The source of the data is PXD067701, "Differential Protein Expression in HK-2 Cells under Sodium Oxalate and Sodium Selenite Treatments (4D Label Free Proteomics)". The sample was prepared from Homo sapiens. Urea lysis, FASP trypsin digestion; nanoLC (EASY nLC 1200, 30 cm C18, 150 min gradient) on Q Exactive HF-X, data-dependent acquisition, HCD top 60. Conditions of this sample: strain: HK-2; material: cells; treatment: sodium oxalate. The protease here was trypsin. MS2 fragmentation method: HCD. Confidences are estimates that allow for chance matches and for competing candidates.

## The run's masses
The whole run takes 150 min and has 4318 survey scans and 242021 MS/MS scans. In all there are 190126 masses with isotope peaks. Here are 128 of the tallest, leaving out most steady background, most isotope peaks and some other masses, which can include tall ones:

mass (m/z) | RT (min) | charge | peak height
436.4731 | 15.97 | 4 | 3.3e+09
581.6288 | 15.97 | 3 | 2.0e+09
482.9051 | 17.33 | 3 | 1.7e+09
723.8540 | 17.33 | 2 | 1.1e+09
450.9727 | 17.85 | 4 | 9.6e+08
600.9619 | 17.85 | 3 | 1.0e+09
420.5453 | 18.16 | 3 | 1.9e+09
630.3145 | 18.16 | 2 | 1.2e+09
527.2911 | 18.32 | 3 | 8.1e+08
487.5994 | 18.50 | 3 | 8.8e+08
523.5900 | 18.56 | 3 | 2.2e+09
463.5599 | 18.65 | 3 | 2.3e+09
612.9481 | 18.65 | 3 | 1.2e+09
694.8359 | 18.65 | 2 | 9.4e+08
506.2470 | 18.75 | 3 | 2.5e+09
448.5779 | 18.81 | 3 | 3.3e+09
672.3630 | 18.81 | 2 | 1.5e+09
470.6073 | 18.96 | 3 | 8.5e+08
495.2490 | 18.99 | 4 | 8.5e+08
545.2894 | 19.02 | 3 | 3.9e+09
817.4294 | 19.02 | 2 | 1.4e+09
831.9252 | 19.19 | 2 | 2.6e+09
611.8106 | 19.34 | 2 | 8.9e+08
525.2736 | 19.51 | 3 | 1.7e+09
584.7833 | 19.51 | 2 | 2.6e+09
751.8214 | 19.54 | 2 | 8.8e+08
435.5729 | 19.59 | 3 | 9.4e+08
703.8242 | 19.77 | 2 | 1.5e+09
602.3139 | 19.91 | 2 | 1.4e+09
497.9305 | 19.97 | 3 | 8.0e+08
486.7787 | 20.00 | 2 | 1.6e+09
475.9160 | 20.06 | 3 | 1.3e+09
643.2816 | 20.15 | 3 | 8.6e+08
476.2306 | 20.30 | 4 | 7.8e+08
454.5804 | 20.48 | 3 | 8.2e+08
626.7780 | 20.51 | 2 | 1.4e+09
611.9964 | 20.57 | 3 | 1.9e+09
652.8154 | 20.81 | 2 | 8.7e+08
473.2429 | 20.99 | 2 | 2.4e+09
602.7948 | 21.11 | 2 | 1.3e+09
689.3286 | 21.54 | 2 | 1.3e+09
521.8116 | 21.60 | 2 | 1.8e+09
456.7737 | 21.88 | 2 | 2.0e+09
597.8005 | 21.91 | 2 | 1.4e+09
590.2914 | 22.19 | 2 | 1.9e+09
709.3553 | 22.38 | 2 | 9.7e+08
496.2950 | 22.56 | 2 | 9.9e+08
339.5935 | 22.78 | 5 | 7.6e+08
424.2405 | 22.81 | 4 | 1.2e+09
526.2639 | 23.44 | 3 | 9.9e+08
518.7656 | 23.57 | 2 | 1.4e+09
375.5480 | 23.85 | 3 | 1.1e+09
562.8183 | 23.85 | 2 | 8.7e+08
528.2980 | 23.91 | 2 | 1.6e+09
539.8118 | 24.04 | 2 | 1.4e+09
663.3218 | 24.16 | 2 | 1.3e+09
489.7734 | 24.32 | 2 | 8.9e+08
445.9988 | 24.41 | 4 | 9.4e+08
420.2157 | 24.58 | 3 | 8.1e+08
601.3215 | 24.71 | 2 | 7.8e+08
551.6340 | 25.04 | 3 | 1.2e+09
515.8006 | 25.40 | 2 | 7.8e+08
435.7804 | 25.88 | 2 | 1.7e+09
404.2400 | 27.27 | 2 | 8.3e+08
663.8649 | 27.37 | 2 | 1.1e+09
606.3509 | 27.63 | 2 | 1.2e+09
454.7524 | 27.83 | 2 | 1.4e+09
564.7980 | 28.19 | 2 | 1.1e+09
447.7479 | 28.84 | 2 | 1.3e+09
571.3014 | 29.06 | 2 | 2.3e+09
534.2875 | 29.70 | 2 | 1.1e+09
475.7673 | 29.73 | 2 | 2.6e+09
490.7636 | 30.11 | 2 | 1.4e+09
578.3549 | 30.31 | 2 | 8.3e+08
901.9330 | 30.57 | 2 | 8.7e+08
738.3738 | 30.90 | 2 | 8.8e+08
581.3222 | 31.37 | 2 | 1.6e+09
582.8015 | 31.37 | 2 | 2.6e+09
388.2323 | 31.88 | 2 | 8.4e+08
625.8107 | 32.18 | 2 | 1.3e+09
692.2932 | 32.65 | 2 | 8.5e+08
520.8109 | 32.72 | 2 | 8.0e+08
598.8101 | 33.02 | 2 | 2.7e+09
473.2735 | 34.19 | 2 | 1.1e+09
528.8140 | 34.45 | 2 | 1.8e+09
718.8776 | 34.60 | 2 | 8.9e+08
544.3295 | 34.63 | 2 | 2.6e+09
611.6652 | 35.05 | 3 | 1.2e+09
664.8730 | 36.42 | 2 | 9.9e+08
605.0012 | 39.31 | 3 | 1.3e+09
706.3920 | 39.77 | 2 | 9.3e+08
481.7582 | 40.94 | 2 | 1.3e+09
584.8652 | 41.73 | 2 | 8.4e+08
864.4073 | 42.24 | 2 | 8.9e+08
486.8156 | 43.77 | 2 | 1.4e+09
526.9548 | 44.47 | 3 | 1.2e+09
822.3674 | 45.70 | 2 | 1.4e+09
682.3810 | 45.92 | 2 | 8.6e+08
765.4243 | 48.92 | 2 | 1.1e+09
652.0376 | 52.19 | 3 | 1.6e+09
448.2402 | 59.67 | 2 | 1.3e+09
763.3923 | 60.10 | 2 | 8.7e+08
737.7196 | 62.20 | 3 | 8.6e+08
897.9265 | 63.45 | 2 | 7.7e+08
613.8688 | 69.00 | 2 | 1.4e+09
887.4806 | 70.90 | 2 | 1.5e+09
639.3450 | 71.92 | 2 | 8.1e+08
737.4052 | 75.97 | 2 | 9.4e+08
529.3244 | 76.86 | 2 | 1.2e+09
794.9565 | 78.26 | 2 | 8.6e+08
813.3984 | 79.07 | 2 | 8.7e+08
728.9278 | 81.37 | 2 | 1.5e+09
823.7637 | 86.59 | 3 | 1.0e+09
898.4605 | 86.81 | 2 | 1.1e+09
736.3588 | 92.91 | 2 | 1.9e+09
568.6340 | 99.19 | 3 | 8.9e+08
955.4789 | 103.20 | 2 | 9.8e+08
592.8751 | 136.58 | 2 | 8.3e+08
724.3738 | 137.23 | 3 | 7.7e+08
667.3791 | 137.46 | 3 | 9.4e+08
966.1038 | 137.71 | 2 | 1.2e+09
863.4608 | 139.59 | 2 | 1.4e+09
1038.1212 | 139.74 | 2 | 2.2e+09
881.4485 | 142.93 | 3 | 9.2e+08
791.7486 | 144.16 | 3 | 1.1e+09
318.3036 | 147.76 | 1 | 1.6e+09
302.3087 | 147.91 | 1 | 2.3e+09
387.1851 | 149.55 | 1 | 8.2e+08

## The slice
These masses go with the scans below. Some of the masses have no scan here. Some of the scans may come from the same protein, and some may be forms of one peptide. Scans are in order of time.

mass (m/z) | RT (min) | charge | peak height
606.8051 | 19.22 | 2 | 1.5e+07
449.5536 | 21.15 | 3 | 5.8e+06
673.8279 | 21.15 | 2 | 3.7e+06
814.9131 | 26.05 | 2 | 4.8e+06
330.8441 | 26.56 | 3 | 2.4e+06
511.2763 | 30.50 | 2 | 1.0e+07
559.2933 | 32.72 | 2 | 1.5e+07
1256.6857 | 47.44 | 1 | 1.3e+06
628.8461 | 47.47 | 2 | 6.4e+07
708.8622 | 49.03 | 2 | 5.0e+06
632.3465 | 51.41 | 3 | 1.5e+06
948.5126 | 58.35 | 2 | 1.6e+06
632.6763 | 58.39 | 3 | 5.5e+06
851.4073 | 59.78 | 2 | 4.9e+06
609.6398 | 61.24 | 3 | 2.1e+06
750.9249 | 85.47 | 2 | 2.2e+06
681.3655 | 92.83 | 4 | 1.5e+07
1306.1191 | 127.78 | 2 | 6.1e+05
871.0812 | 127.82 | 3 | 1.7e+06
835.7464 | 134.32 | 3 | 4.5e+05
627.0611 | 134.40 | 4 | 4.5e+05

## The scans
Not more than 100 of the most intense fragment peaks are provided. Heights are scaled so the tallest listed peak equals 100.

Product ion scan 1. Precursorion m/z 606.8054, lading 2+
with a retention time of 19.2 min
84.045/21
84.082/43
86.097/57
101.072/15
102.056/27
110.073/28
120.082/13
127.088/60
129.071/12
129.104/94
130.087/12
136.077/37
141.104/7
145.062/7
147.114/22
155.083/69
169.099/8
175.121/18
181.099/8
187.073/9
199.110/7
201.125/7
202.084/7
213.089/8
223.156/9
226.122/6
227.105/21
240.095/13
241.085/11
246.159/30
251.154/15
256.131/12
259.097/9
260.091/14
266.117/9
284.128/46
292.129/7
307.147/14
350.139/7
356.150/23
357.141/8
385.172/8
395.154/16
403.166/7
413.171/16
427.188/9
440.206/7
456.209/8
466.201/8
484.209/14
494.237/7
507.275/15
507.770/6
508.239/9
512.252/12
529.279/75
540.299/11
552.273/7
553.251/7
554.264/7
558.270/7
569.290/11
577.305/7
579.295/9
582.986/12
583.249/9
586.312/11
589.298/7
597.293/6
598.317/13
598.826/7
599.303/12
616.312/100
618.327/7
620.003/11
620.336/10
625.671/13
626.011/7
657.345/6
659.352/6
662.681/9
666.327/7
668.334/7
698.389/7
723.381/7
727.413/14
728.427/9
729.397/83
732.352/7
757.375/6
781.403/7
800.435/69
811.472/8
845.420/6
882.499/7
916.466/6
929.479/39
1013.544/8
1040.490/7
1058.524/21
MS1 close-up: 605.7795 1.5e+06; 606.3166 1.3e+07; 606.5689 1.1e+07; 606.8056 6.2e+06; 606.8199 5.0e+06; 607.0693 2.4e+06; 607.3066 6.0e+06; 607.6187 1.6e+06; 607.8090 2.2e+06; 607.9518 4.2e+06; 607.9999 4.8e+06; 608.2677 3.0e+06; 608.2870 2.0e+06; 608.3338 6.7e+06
Putative peptide: GPEEALSPGEAR
Assignment confidence: almost certain
Other contenders: nothing close
From: Multifunctional procollagen lysine hydroxylase and glycosyltransferase LH3 (PLOD3, O60568)
Explained peaks: y1 at 175.121 | y2 at 246.159 | y5 at 529.279 | y6 at 616.312 | y7 at 729.397 | y8 at 800.435 | y9 at 929.479 | y10 at 1058.524 | b2 at 155.083 | b3 at 284.128 | b4 at 413.171 | b5 at 484.209 | b6 at 597.293 | y5-NH3 at 512.252 | y11-H2O²⁺ at 569.290 | b3-H2O at 266.117 | b5-H2O at 466.201 | a2 at 127.088 | a3 at 256.131 | int. GE at 187.073 | int. PE-CO at 199.110 | int. LS at 201.125 | int. PE at 227.105 | int. EE-H2O at 241.085 | int. EE at 259.097 | int. PEE at 356.150 | int. PEEA at 427.188 | E-H2O immonium at 84.045 | L/I immonium at 86.097 | E immonium at 102.056

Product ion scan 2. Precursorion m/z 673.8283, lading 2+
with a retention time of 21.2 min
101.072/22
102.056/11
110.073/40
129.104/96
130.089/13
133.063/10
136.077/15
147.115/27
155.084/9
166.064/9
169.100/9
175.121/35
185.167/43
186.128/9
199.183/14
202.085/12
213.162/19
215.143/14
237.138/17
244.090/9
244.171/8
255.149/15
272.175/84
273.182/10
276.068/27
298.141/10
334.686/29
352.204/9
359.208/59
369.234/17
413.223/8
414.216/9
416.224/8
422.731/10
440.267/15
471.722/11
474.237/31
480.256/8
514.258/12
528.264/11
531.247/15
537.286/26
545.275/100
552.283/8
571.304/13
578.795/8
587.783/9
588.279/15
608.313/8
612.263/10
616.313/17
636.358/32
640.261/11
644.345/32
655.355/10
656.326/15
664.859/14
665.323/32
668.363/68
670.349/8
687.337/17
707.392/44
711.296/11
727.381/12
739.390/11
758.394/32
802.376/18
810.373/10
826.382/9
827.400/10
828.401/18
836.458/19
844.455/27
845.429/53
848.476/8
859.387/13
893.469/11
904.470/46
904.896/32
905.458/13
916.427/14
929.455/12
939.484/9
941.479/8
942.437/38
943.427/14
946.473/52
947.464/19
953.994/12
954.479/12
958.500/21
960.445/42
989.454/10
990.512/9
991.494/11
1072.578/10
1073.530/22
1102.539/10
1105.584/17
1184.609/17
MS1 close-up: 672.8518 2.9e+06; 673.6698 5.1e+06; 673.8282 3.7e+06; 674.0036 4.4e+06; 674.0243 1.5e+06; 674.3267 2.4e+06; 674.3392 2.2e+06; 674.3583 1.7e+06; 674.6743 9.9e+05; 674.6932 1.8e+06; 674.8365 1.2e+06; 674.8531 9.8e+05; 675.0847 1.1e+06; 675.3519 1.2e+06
Putative peptide: DC[Carbamidomethyl]LNHAVGFASR
Assignment confidence: almost certain
Other contenders: nothing close
From: Exportin-T (XPOT, O43592)
Explained peaks: y1 at 175.121 | y5 at 537.286 | y6 at 636.358 | y7 at 707.392 | y8 at 844.455 | y8²⁺ at 422.731 | y9 at 958.500 | y11²⁺ at 616.313 | b2 at 276.068 | b5 at 640.261 | b6 at 711.296 | b7 at 810.373 | y8-NH3²⁺ at 414.216 | y9-NH3 at 941.479 | a5 at 612.263 | H immonium at 110.073

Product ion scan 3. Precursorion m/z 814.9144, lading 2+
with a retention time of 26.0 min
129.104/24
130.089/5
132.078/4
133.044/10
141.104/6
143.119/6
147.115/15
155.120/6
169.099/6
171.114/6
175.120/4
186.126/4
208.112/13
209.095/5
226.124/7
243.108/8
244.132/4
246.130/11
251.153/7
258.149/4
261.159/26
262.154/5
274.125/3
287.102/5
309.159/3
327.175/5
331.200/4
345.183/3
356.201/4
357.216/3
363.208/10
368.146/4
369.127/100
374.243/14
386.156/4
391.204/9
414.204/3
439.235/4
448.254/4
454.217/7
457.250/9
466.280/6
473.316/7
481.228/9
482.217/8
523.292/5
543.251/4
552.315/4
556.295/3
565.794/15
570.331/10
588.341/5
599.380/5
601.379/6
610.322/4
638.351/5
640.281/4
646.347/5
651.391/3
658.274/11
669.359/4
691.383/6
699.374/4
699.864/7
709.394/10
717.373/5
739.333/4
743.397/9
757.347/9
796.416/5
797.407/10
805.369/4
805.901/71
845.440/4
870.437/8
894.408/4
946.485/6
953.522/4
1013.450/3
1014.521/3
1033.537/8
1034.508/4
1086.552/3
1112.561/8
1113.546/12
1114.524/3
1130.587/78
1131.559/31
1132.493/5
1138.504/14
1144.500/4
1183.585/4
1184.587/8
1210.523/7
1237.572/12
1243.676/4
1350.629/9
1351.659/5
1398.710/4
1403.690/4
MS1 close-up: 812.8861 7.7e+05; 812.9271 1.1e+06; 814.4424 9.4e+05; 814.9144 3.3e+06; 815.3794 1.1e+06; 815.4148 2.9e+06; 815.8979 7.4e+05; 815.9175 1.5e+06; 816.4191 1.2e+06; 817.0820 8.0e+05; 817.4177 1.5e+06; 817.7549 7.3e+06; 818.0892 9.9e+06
Putative peptide: QPC[Carbamidomethyl]LPSTQEDVINK
Assignment confidence: almost certain
Other contenders: nothing close
From: Elongation factor G, mitochondrial (GFM1, Q96RP9)
Explained peaks: y1 at 147.115 | y2 at 261.159 | y3 at 374.243 | y4 at 473.316 | y5 at 588.341 | y6 at 717.373 | y7 at 845.440 | y8 at 946.485 | y9 at 1033.537 | y10 at 1130.587 | y10²⁺ at 565.794 | y11 at 1243.676 | y12 at 1403.690 | b2 at 226.124 | b3 at 386.156 | y1-H2O at 129.104 | y1-NH3 at 130.089 | y2-NH3 at 244.132 | y3-NH3 at 357.216 | y5-H2O at 570.331 | y6-H2O at 699.374 | y10-H2O at 1112.561 | y10-NH3 at 1113.546 | b2-H2O at 208.112 | b2-NH3 at 209.095 | b3-H2O at 368.146 | b3-NH3 at 369.127 | b4-H2O at 481.228 | b4-NH3 at 482.217 | b8-H2O at 894.408 | b10-H2O at 1138.504 | b11-H2O at 1237.572 | b12-H2O at 1350.629 | b12-NH3 at 1351.659 | p-H2O²⁺ at 805.901 | int. C[Carbamidomethyl]L-CO at 246.130 | int. C[Carbamidomethyl]L at 274.125 | int. PSTQ at 414.204 | int. PSTQED at 658.274 | C(cam) immonium at 133.044

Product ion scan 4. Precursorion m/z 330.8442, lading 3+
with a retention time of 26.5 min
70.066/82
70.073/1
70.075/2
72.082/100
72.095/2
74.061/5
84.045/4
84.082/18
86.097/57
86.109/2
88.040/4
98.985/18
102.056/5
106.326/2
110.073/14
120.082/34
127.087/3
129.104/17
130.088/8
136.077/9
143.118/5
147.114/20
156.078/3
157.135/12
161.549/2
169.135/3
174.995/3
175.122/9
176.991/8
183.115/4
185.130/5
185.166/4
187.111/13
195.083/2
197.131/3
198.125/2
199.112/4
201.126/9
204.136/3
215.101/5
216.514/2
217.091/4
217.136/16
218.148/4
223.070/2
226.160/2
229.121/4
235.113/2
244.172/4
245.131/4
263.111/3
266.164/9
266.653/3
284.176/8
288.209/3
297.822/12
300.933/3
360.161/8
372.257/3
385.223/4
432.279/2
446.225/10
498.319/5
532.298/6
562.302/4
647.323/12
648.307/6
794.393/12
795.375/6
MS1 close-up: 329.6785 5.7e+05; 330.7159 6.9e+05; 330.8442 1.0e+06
Putative peptide: VPFDFTHK
Assignment confidence: almost certain
Other contenders: nothing close
From: Elongation factor G, mitochondrial (GFM1, Q96RP9)
Explained peaks: y1 at 147.114 | y1²⁺ at 74.061 | y2 at 284.176 | y3 at 385.223 | y4 at 532.298 | y4²⁺ at 266.653 | y5 at 647.323 | y6 at 794.393 | y7²⁺ at 446.225 | y7³⁺ at 297.822 | b2 at 197.131 | y1-H2O at 129.104 | y1-NH3 at 130.088 | y2-H2O at 266.164 | a2 at 169.135 | int. PF-CO at 217.136 | int. PF at 245.131 | int. PFD at 360.161 | P immonium at 70.066 | V immonium at 72.082 | K-NH3 immonium at 84.082 | D immonium at 88.040 | H immonium at 110.073 | F immonium at 120.082

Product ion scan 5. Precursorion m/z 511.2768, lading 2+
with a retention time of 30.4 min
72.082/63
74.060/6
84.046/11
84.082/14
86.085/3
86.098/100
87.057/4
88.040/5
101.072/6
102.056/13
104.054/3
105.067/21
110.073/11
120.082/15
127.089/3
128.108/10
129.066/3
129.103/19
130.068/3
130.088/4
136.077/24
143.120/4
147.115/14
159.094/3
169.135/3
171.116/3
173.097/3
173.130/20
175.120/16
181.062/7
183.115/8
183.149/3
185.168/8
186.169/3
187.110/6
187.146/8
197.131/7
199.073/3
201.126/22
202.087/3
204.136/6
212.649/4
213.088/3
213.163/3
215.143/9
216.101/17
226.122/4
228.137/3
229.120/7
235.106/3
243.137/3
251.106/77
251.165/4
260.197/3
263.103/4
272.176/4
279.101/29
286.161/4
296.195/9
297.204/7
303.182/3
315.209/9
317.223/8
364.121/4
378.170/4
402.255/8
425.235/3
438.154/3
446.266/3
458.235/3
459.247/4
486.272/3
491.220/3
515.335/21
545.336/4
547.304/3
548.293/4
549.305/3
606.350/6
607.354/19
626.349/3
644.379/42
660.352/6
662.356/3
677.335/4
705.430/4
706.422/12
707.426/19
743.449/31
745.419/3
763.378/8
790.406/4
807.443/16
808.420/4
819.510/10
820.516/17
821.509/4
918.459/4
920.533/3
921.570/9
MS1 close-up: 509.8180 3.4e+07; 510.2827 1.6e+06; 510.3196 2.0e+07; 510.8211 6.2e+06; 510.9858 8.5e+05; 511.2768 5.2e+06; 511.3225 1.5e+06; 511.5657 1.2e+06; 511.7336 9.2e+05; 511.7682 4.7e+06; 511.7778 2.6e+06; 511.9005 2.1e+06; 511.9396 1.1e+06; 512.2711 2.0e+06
Putative peptide: DYVELVQR
Assignment confidence: highly likely
Other contenders: nothing close
From: Multifunctional procollagen lysine hydroxylase and glycosyltransferase LH3 (PLOD3, O60568)
Explained peaks: y1 at 175.120 | y2 at 303.182 | y3 at 402.255 | y4 at 515.335 | y5 at 644.379 | y6 at 743.449 | b2 at 279.101 | b3 at 378.170 | a1 at 88.040 | a2 at 251.106 | int. LV-CO at 185.168 | int. VE-CO at 201.126 | int. LV at 213.163 | int. EL-CO at 215.143 | int. VQ at 228.137 | int. VE at 229.120 | int. EL at 243.137 | V immonium at 72.082 | E-H2O immonium at 84.046 | L/I immonium at 86.098 | Q immonium at 101.072 | E immonium at 102.056 | Y immonium at 136.077

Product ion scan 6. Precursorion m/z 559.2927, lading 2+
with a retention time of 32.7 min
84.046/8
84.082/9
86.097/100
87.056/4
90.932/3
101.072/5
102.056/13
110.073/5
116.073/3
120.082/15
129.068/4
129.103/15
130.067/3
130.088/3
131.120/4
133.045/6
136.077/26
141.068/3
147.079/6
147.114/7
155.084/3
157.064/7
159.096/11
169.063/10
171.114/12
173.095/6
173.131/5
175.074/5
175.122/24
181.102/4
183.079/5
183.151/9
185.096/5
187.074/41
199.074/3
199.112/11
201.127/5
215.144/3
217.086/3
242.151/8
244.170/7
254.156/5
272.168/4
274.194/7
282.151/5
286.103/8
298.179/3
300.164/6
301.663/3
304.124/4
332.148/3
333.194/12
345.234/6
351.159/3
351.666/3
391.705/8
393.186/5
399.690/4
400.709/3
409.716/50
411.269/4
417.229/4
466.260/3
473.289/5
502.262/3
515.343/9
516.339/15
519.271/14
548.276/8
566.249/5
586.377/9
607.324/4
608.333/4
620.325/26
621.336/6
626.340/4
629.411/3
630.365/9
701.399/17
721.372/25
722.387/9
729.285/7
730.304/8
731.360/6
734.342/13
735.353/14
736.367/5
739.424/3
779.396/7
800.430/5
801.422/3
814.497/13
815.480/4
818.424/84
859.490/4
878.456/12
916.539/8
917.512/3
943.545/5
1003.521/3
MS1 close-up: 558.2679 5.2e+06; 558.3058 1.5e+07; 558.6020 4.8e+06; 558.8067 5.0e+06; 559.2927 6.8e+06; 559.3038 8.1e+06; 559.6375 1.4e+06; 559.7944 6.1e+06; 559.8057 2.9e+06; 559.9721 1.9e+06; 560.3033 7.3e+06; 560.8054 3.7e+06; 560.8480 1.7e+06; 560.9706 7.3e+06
Putative peptide: EGLPTTWGTR
Assignment confidence: almost certain
Other contenders: nothing close
From: Multifunctional procollagen lysine hydroxylase and glycosyltransferase LH3 (PLOD3, O60568)
Explained peaks: y1 at 175.122 | y3 at 333.194 | y4 at 519.271 | y5 at 620.325 | y6 at 721.372 | y7 at 818.424 | y7²⁺ at 409.716 | y8²⁺ at 466.260 | b2 at 187.074 | b3 at 300.164 | y5-H2O²⁺ at 301.663 | y7-H2O²⁺ at 400.709 | b2-H2O at 169.063 | b3-H2O at 282.151 | a1 at 102.056 | a3 at 272.168 | int. GL at 171.114 | int. PT at 199.112 | E-H2O immonium at 84.046 | L/I immonium at 86.097 | W immonium at 159.096

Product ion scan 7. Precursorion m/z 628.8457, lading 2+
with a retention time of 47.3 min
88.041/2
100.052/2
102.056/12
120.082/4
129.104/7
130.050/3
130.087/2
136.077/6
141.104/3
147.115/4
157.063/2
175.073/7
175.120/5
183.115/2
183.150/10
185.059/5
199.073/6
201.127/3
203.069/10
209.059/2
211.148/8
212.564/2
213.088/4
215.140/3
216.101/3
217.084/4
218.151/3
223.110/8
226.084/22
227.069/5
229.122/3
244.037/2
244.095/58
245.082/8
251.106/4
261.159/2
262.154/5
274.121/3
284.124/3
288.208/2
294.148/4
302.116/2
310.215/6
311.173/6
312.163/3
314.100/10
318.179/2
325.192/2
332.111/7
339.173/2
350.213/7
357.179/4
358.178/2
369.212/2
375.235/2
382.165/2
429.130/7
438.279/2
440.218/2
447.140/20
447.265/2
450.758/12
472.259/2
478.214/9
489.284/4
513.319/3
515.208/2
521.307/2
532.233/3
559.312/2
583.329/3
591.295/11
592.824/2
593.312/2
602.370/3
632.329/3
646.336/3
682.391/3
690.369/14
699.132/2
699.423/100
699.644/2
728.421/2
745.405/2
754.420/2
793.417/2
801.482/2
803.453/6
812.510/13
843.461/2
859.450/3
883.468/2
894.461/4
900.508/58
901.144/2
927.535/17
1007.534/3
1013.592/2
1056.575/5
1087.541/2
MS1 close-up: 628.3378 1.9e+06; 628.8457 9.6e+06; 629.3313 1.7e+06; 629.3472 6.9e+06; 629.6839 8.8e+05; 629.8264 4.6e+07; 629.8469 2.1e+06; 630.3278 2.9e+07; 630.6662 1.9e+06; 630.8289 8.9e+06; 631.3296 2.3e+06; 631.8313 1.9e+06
Putative peptide: ENIPIVLC[Carbamidomethyl]GNK
Assignment confidence: almost certain
Other contenders: nothing close
From: GTP-binding nuclear protein Ran (RAN, P62826)
Explained peaks: y1 at 147.115 | y2 at 261.159 | y3 at 318.179 | y4 at 478.214 | y5 at 591.295 | y6 at 690.369 | y7 at 803.453 | y8 at 900.508 | y8²⁺ at 450.758 | y9 at 1013.592 | b2 at 244.095 | b3 at 357.179 | y1-H2O at 129.104 | y1-NH3 at 130.087 | b2-H2O at 226.084 | b2-NH3 at 227.069 | b3-H2O at 339.173 | a1 at 102.056 | a2 at 216.101 | int. PIV at 310.215 | int. NIP at 325.192 | int. NIPI at 438.279

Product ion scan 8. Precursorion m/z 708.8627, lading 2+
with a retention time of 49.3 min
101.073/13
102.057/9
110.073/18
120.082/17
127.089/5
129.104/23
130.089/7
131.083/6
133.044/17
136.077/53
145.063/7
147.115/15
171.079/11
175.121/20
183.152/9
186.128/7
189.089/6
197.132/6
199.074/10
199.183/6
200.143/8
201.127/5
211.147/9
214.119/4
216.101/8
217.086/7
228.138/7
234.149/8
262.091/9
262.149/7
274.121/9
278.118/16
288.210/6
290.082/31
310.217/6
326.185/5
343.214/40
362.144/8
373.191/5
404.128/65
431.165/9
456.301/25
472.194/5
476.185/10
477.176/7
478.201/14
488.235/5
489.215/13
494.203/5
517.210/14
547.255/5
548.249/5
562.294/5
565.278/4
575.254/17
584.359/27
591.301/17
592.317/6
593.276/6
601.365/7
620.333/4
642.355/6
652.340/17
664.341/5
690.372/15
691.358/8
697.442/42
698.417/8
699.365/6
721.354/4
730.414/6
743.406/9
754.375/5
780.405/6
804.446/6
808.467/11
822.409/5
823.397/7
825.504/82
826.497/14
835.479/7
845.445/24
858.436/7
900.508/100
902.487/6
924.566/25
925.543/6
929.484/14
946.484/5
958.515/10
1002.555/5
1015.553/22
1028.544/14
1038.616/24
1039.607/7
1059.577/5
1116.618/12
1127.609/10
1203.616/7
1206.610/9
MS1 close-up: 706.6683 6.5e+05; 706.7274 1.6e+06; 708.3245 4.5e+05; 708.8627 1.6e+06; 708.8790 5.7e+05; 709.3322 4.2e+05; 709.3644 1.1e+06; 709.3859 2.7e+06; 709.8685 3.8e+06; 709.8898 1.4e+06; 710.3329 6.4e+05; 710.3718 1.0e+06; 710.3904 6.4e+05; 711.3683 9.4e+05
Compared with scan 7, this peptide measures about 160.03 Da heavier. The peaks in common include that scan's y1, y4, y5, y6 and y8. Shifted by that mass: scan 7's b2 to 404.128 (b3 here), b3 to 517.210 (b4 here).
Putative peptide: C[Carbamidomethyl]ENIPIVLC[Carbamidomethyl]GNK
Assignment confidence: almost certain
Other contenders: nothing close
From: GTP-binding nuclear protein Ran (RAN, P62826)
Explained peaks: y1 at 147.115 | y4 at 478.201 | y5 at 591.301 | y6 at 690.372 | y8 at 900.508 | y10 at 1127.609 | b2 at 290.082 | b3 at 404.128 | b4 at 517.210 | y1-H2O at 129.104 | y1-NH3 at 130.089 | y11-NH3²⁺ at 620.333 | a1 at 133.044 | a2 at 262.091 | a4 at 489.215 | int. PIV at 310.217 | int. VLC[Carbamidomethyl] at 373.191 | E immonium at 102.057

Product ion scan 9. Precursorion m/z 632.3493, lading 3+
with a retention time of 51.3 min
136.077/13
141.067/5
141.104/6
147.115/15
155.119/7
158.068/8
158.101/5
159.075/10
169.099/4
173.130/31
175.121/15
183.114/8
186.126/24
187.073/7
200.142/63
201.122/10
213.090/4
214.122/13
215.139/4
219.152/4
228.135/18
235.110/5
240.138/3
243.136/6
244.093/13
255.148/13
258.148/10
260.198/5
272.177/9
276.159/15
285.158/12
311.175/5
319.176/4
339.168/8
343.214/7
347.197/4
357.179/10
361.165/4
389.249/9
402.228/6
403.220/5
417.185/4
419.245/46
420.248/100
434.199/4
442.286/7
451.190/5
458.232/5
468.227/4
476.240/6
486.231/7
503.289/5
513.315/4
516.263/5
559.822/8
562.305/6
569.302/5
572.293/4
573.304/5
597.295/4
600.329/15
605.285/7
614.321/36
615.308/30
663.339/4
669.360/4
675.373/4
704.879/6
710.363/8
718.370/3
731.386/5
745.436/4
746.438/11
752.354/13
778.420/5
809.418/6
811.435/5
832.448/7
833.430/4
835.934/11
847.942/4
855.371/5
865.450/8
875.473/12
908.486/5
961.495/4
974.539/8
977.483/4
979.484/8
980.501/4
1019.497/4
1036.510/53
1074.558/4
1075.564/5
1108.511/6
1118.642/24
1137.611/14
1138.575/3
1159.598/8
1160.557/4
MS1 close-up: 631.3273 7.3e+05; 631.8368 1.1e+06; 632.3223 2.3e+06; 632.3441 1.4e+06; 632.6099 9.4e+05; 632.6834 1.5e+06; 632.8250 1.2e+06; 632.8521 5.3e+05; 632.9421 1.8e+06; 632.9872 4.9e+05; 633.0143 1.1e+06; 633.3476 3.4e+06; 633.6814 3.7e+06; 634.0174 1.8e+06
Putative peptide: NVAYDTLPIVVHGNGPTK
Assignment confidence: highly likely
Other contenders: nothing close
From: Multifunctional procollagen lysine hydroxylase and glycosyltransferase LH3 (PLOD3, O60568)
Explained peaks: y1 at 147.115 | y4 at 402.228 | y6 at 573.304 | y7 at 710.363 | y8 at 809.418 | y9 at 908.486 | y11 at 1118.642 | y11²⁺ at 559.822 | b2 at 214.122 | b3 at 285.158 | y16-H2O²⁺ at 832.448 | a2 at 186.126 | Y immonium at 136.077
Probably mixed in: NIGNLFEEAEK, 2+, precursor 632.32. Ions: b2 at 228.135 | y2 at 276.159 | y3 at 347.197 | y4 at 476.240 | y5 at 605.285 | y6 at 752.354 | y8 at 979.484

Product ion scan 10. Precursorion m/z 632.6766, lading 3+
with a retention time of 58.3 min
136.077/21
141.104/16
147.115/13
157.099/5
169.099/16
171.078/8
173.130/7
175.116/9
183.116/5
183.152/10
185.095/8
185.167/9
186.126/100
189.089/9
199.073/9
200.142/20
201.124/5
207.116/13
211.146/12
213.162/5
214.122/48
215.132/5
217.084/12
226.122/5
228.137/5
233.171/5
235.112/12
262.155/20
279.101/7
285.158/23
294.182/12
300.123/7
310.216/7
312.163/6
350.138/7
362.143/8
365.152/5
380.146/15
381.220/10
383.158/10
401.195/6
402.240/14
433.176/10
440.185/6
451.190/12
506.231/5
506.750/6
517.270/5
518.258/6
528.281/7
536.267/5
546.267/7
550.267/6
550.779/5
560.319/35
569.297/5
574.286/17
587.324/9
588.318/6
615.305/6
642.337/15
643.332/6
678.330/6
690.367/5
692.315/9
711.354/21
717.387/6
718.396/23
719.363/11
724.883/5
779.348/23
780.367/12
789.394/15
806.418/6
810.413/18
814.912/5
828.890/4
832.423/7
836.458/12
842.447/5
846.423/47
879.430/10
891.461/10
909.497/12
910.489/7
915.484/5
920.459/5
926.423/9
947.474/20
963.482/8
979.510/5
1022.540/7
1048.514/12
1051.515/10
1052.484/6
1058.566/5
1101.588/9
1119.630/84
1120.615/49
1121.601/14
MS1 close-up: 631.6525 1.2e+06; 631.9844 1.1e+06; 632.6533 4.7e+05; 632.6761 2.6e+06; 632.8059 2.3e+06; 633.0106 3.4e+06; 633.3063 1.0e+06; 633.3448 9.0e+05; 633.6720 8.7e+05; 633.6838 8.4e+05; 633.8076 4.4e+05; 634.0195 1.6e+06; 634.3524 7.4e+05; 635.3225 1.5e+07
Compared with scan 9, this peptide measures about 0.98 Da heavier. The peaks in common include scan 9's b2, b3 and y1. Moved by the same mass, divided by the ion's charge: that scan's y6 to 574.286, y7 to 711.354, y8 to 810.413, y11 to 1119.630, y11²⁺ to 560.319.
Putative peptide: NVAYDTLPIVVHGN[Deamidated]GPTK
Assignment confidence: almost certain
Other contenders: nothing close
From: Multifunctional procollagen lysine hydroxylase and glycosyltransferase LH3 (PLOD3, O60568)
Explained peaks: y1 at 147.115 | y4 at 402.240 | y5 at 517.270 | y6 at 574.286 | y7 at 711.354 | y8 at 810.413 | y9 at 909.497 | y11 at 1119.630 | y11²⁺ at 560.319 | y14²⁺ at 724.883 | y15²⁺ at 806.418 | y17²⁺ at 891.461 | b2 at 214.122 | b3 at 285.158 | b13²⁺ at 690.367 | y11-H2O at 1101.588 | a2 at 186.126 | int. PIV at 310.216 | int. AYD at 350.138 | int. AYDT at 451.190 | Y immonium at 136.077

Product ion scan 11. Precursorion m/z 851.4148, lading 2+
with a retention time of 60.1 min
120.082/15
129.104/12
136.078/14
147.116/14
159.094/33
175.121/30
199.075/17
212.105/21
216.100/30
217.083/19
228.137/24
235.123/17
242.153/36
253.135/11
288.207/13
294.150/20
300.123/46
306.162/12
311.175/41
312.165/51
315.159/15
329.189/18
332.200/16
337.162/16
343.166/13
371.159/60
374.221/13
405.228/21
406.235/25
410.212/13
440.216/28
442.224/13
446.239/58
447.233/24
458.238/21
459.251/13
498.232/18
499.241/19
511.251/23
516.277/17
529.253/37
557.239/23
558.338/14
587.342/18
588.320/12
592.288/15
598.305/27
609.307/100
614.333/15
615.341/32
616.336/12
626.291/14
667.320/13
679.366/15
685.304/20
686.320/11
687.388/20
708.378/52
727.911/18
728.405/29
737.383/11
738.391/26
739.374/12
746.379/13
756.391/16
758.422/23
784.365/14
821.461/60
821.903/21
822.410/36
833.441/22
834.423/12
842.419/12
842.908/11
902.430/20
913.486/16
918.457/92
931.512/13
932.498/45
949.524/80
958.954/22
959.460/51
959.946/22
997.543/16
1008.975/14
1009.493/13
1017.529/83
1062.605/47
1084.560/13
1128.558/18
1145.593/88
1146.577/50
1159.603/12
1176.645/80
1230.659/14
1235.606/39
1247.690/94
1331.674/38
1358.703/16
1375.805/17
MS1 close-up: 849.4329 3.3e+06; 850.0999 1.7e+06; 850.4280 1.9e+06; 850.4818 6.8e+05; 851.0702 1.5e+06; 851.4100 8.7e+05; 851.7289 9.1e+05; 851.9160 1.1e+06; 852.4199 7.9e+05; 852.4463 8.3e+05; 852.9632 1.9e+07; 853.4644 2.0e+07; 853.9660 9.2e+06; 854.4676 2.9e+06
Putative peptide: SPDAWQVC[Carbamidomethyl]AEALAQR
Assignment confidence: almost certain
Other contenders: nothing close
From: Exportin-T (XPOT, O43592)
Explained peaks: y1 at 175.121 | y3 at 374.221 | y5 at 558.338 | y6 at 687.388 | y7 at 758.422 | y8 at 918.457 | y9 at 1017.529 | y10 at 1145.593 | y11 at 1331.674 | b3 at 300.123 | b4 at 371.159 | b5 at 557.239 | b6 at 685.304 | b7 at 784.365 | y10-NH3 at 1128.558 | a4 at 343.166 | p-H2O²⁺ at 842.419 | p-NH3²⁺ at 842.908 | W immonium at 159.094

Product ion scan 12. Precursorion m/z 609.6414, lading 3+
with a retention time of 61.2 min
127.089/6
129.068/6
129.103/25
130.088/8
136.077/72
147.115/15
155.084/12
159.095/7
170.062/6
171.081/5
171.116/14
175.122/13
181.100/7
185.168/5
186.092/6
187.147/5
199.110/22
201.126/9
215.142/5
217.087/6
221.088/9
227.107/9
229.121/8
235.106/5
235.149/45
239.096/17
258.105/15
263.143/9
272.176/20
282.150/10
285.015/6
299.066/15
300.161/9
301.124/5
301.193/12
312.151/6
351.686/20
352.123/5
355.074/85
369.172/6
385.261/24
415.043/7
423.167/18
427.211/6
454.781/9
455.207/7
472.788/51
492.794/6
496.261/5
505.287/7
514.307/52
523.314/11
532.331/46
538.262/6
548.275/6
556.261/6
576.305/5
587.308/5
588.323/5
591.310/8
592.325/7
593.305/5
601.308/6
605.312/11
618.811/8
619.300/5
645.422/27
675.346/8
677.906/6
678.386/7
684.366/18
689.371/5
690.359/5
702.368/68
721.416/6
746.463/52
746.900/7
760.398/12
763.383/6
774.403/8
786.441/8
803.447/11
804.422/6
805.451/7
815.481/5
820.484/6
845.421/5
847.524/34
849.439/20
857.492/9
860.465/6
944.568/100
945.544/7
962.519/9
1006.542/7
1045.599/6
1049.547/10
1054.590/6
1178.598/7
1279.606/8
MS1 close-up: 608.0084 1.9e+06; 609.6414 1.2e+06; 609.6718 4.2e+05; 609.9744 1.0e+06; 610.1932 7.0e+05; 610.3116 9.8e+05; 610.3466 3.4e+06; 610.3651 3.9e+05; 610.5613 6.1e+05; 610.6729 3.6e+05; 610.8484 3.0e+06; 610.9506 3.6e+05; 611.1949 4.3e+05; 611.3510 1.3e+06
Putative peptide: YVGPMTESLFPGYHTK
Assignment confidence: almost certain
Other contenders: nothing close
From: Multifunctional procollagen lysine hydroxylase and glycosyltransferase LH3 (PLOD3, O60568)
Explained peaks: y1 at 147.115 | y5 at 605.312 | y6 at 702.368 | y6²⁺ at 351.686 | y7 at 849.439 | y8 at 962.519 | y9 at 1049.547 | y10 at 1178.598 | b2 at 263.143 | b12 at 1279.606 | y1-H2O at 129.103 | y1-NH3 at 130.088 | y5-H2O at 587.308 | a2 at 235.149 | Y immonium at 136.077

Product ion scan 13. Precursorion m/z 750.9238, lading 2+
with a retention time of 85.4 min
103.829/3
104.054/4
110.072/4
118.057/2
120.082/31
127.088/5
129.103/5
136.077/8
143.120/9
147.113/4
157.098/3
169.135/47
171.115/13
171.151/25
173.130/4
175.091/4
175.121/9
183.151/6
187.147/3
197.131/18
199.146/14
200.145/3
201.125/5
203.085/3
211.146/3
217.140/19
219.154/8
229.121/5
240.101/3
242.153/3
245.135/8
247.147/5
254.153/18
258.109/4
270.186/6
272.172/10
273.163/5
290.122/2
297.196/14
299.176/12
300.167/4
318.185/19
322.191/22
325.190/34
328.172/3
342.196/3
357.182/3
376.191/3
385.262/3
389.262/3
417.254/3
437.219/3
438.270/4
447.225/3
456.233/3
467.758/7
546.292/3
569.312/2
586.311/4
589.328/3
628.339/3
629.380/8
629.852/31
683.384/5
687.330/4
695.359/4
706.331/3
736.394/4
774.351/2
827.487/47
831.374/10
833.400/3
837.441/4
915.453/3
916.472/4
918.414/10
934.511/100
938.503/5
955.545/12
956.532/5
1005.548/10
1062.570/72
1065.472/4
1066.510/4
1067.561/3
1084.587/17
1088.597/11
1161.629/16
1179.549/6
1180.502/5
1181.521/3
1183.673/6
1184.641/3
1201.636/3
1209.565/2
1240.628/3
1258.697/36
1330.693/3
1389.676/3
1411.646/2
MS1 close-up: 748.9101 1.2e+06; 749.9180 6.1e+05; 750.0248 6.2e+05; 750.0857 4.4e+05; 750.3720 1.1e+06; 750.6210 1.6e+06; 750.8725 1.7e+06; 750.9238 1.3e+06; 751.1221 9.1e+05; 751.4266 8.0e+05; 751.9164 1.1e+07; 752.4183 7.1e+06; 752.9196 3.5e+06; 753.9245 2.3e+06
Putative peptide: AVFVEQPTPFLPR
Assignment confidence: almost certain
Other contenders: nothing close
From: Multifunctional procollagen lysine hydroxylase and glycosyltransferase LH3 (PLOD3, O60568)
Explained peaks: y1 at 175.121 | y2 at 272.172 | y3 at 385.262 | y5 at 629.380 | y7 at 827.487 | y8 at 955.545 | y9 at 1084.587 | y10 at 1183.673 | b2 at 171.115 | b3 at 318.185 | b4 at 417.254 | b5 at 546.292 | y8-NH3 at 938.503 | y9-NH3 at 1067.561 | a2 at 143.120 | int. VEQ at 357.182 | int. FVE at 376.191 | F immonium at 120.082

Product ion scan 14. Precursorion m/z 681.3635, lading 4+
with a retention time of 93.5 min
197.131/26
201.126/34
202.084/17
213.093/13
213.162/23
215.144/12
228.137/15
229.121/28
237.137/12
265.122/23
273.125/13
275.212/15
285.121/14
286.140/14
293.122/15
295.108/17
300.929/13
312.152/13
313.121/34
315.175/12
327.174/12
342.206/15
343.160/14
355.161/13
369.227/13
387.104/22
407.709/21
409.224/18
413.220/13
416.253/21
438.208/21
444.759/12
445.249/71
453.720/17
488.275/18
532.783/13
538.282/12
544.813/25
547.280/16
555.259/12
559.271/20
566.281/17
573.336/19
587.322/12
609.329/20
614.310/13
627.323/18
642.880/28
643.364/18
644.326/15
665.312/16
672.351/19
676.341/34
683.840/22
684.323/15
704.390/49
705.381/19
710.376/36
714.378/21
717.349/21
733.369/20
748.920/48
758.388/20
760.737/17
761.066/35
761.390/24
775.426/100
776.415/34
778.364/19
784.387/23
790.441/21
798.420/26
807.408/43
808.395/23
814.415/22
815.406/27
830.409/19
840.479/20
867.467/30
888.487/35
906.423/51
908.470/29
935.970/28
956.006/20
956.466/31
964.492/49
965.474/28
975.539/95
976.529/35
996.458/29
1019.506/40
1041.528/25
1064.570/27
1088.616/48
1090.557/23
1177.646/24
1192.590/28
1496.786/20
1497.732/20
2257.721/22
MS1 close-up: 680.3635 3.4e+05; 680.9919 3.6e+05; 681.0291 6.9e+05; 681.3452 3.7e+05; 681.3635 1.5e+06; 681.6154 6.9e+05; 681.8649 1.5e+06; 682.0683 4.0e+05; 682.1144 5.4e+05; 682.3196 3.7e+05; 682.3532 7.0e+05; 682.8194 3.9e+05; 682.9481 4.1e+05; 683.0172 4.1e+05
Putative peptide: ANSGLSMESIHVPDPVISIAMKPSNK
Assignment confidence: highly likely
Other contenders: nothing close
From: Elongation factor G, mitochondrial (GFM1, Q96RP9)
Explained peaks: y4 at 445.249 | y5 at 573.336 | y6 at 704.390 | y7 at 775.426 | y8 at 888.487 | y8²⁺ at 444.759 | y9 at 975.539 | y9²⁺ at 488.275 | y10 at 1088.616 | y10²⁺ at 544.813 | y12²⁺ at 642.880 | y14 at 1496.786 | y14²⁺ at 748.920 | y21³⁺ at 760.737 | y22³⁺ at 798.420 | b3 at 273.125 | y7-NH3 at 758.388 | b4-NH3 at 313.121 | b11-H2O²⁺ at 555.259 | b19-H2O²⁺ at 965.474 | int. PDPVIS at 609.329 | y21³⁺ iso1 at 761.066

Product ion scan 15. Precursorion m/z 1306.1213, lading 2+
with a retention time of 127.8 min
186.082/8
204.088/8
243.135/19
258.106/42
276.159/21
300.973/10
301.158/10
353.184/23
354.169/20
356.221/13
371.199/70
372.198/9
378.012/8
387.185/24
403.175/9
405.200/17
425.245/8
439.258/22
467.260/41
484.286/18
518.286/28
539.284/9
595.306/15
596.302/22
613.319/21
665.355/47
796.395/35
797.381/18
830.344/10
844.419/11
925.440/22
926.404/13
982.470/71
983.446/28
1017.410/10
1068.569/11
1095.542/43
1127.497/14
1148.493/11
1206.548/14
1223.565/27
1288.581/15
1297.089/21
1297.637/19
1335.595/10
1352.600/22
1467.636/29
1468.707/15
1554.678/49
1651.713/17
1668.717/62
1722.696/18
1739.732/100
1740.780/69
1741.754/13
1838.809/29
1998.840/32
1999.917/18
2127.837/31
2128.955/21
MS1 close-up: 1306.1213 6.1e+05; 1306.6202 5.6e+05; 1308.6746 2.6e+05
Putative peptide: QELIEC[Carbamidomethyl]VANSDEQLGEMFLEEK
Assignment confidence: almost certain
Other contenders: nothing close
From: Elongation factor G, mitochondrial (GFM1, Q96RP9)
Explained peaks: y2 at 276.159 | y3 at 405.200 | y4 at 518.286 | y5 at 665.355 | y6 at 796.395 | y7 at 925.440 | y8 at 982.470 | y9 at 1095.542 | y13 at 1554.678 | y14 at 1668.717 | y17 at 1998.840 | b2 at 258.106 | b3 at 371.199 | b4 at 484.286 | b5 at 613.319 | y3-H2O at 387.185 | y10-NH3 at 1206.548 | y11-NH3 at 1335.595 | y14-NH3 at 1651.713 | b3-H2O at 353.184 | b3-NH3 at 354.169 | b4-NH3 at 467.260 | b5-H2O at 595.306 | b5-NH3 at 596.302 | b10-NH3 at 1127.497 | p-H2O²⁺ at 1297.089 | int. EL at 243.135 | int. ELI at 356.221

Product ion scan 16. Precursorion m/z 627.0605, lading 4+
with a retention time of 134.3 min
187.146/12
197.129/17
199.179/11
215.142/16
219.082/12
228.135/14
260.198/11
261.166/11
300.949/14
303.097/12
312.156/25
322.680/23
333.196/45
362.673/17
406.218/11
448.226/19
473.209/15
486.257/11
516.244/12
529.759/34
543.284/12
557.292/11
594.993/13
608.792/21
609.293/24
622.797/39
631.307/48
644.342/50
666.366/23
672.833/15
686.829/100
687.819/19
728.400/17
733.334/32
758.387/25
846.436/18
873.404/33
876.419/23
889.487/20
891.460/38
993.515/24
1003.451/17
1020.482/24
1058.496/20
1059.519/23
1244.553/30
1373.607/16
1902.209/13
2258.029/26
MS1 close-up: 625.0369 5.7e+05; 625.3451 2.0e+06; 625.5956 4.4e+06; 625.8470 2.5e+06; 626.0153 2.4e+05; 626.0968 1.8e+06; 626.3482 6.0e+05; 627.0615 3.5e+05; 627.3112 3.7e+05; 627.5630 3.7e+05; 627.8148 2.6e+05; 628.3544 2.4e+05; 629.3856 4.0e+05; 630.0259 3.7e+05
Putative peptide: DTEHLHPDLWQIFDNPVDWK
Assignment confidence: almost certain
Other contenders: nothing close
From: Multifunctional procollagen lysine hydroxylase and glycosyltransferase LH3 (PLOD3, O60568)
Explained peaks: y2 at 333.196 | y3 at 448.226 | y5 at 644.342 | y5²⁺ at 322.680 | y6 at 758.387 | y7 at 873.404 | y8 at 1020.482 | y10²⁺ at 631.307 | b6 at 733.334 | b8²⁺ at 473.209 | b9 at 1058.496 | b9²⁺ at 529.759 | b10 at 1244.553 | b10²⁺ at 622.797 | b11²⁺ at 686.829 | y8-NH3 at 1003.451 | int. PV at 197.129 | int. PVD at 312.156

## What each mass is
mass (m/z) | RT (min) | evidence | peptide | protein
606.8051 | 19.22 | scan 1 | GPEEALSPGEAR | PLOD3
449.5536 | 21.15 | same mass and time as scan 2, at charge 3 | DC[Carbamidomethyl]LNHAVGFASR | XPOT
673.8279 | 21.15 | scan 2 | DC[Carbamidomethyl]LNHAVGFASR | XPOT
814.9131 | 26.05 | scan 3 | QPC[Carbamidomethyl]LPSTQEDVINK | GFM1
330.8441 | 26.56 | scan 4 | VPFDFTHK | GFM1
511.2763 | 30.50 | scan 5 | DYVELVQR | PLOD3
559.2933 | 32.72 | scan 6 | EGLPTTWGTR | PLOD3
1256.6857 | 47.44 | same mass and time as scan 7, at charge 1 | ENIPIVLC[Carbamidomethyl]GNK | RAN
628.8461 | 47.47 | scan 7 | ENIPIVLC[Carbamidomethyl]GNK | RAN
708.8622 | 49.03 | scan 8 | C[Carbamidomethyl]ENIPIVLC[Carbamidomethyl]GNK | RAN
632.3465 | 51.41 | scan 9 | NVAYDTLPIVVHGNGPTK | PLOD3
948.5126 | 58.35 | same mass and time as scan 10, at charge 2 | NVAYDTLPIVVHGN[Deamidated]GPTK | PLOD3
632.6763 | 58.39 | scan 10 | NVAYDTLPIVVHGN[Deamidated]GPTK | PLOD3
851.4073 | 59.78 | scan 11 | SPDAWQVC[Carbamidomethyl]AEALAQR | XPOT
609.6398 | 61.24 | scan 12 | YVGPMTESLFPGYHTK | PLOD3
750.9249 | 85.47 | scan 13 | AVFVEQPTPFLPR | PLOD3
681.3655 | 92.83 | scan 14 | ANSGLSMESIHVPDPVISIAMKPSNK | GFM1
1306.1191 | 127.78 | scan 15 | QELIEC[Carbamidomethyl]VANSDEQLGEMFLEEK | GFM1
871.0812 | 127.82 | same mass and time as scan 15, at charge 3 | QELIEC[Carbamidomethyl]VANSDEQLGEMFLEEK | GFM1
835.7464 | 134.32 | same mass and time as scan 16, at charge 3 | DTEHLHPDLWQIFDNPVDWK | PLOD3
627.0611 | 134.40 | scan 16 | DTEHLHPDLWQIFDNPVDWK | PLOD3

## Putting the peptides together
- Scans 1, 5, 6, 9, 10, 12, 13 and 16: 7 peptides of Multifunctional procollagen lysine hydroxylase and glycosyltransferase LH3 (PLOD3, O60568). These scans cover residues 242-259, 301-313, 361-372, 443-450, 522-541, 630-645 and 720-729 of its 738 residues.
- Scans 2 and 11: 2 peptides of Exportin-T (XPOT, O43592). These scans cover residues 31-45 and 649-660 of its 962 residues.
- Scans 3, 4, 14 and 15: 4 peptides of Elongation factor G, mitochondrial (GFM1, Q96RP9). These scans cover residues 251-272, 435-460, 533-540 and 721-734 of its 751 residues.
- Scans 7 and 8: 2 peptides of GTP-binding nuclear protein Ran (RAN, P62826). These scans cover residues 112-123 of its 216 residues.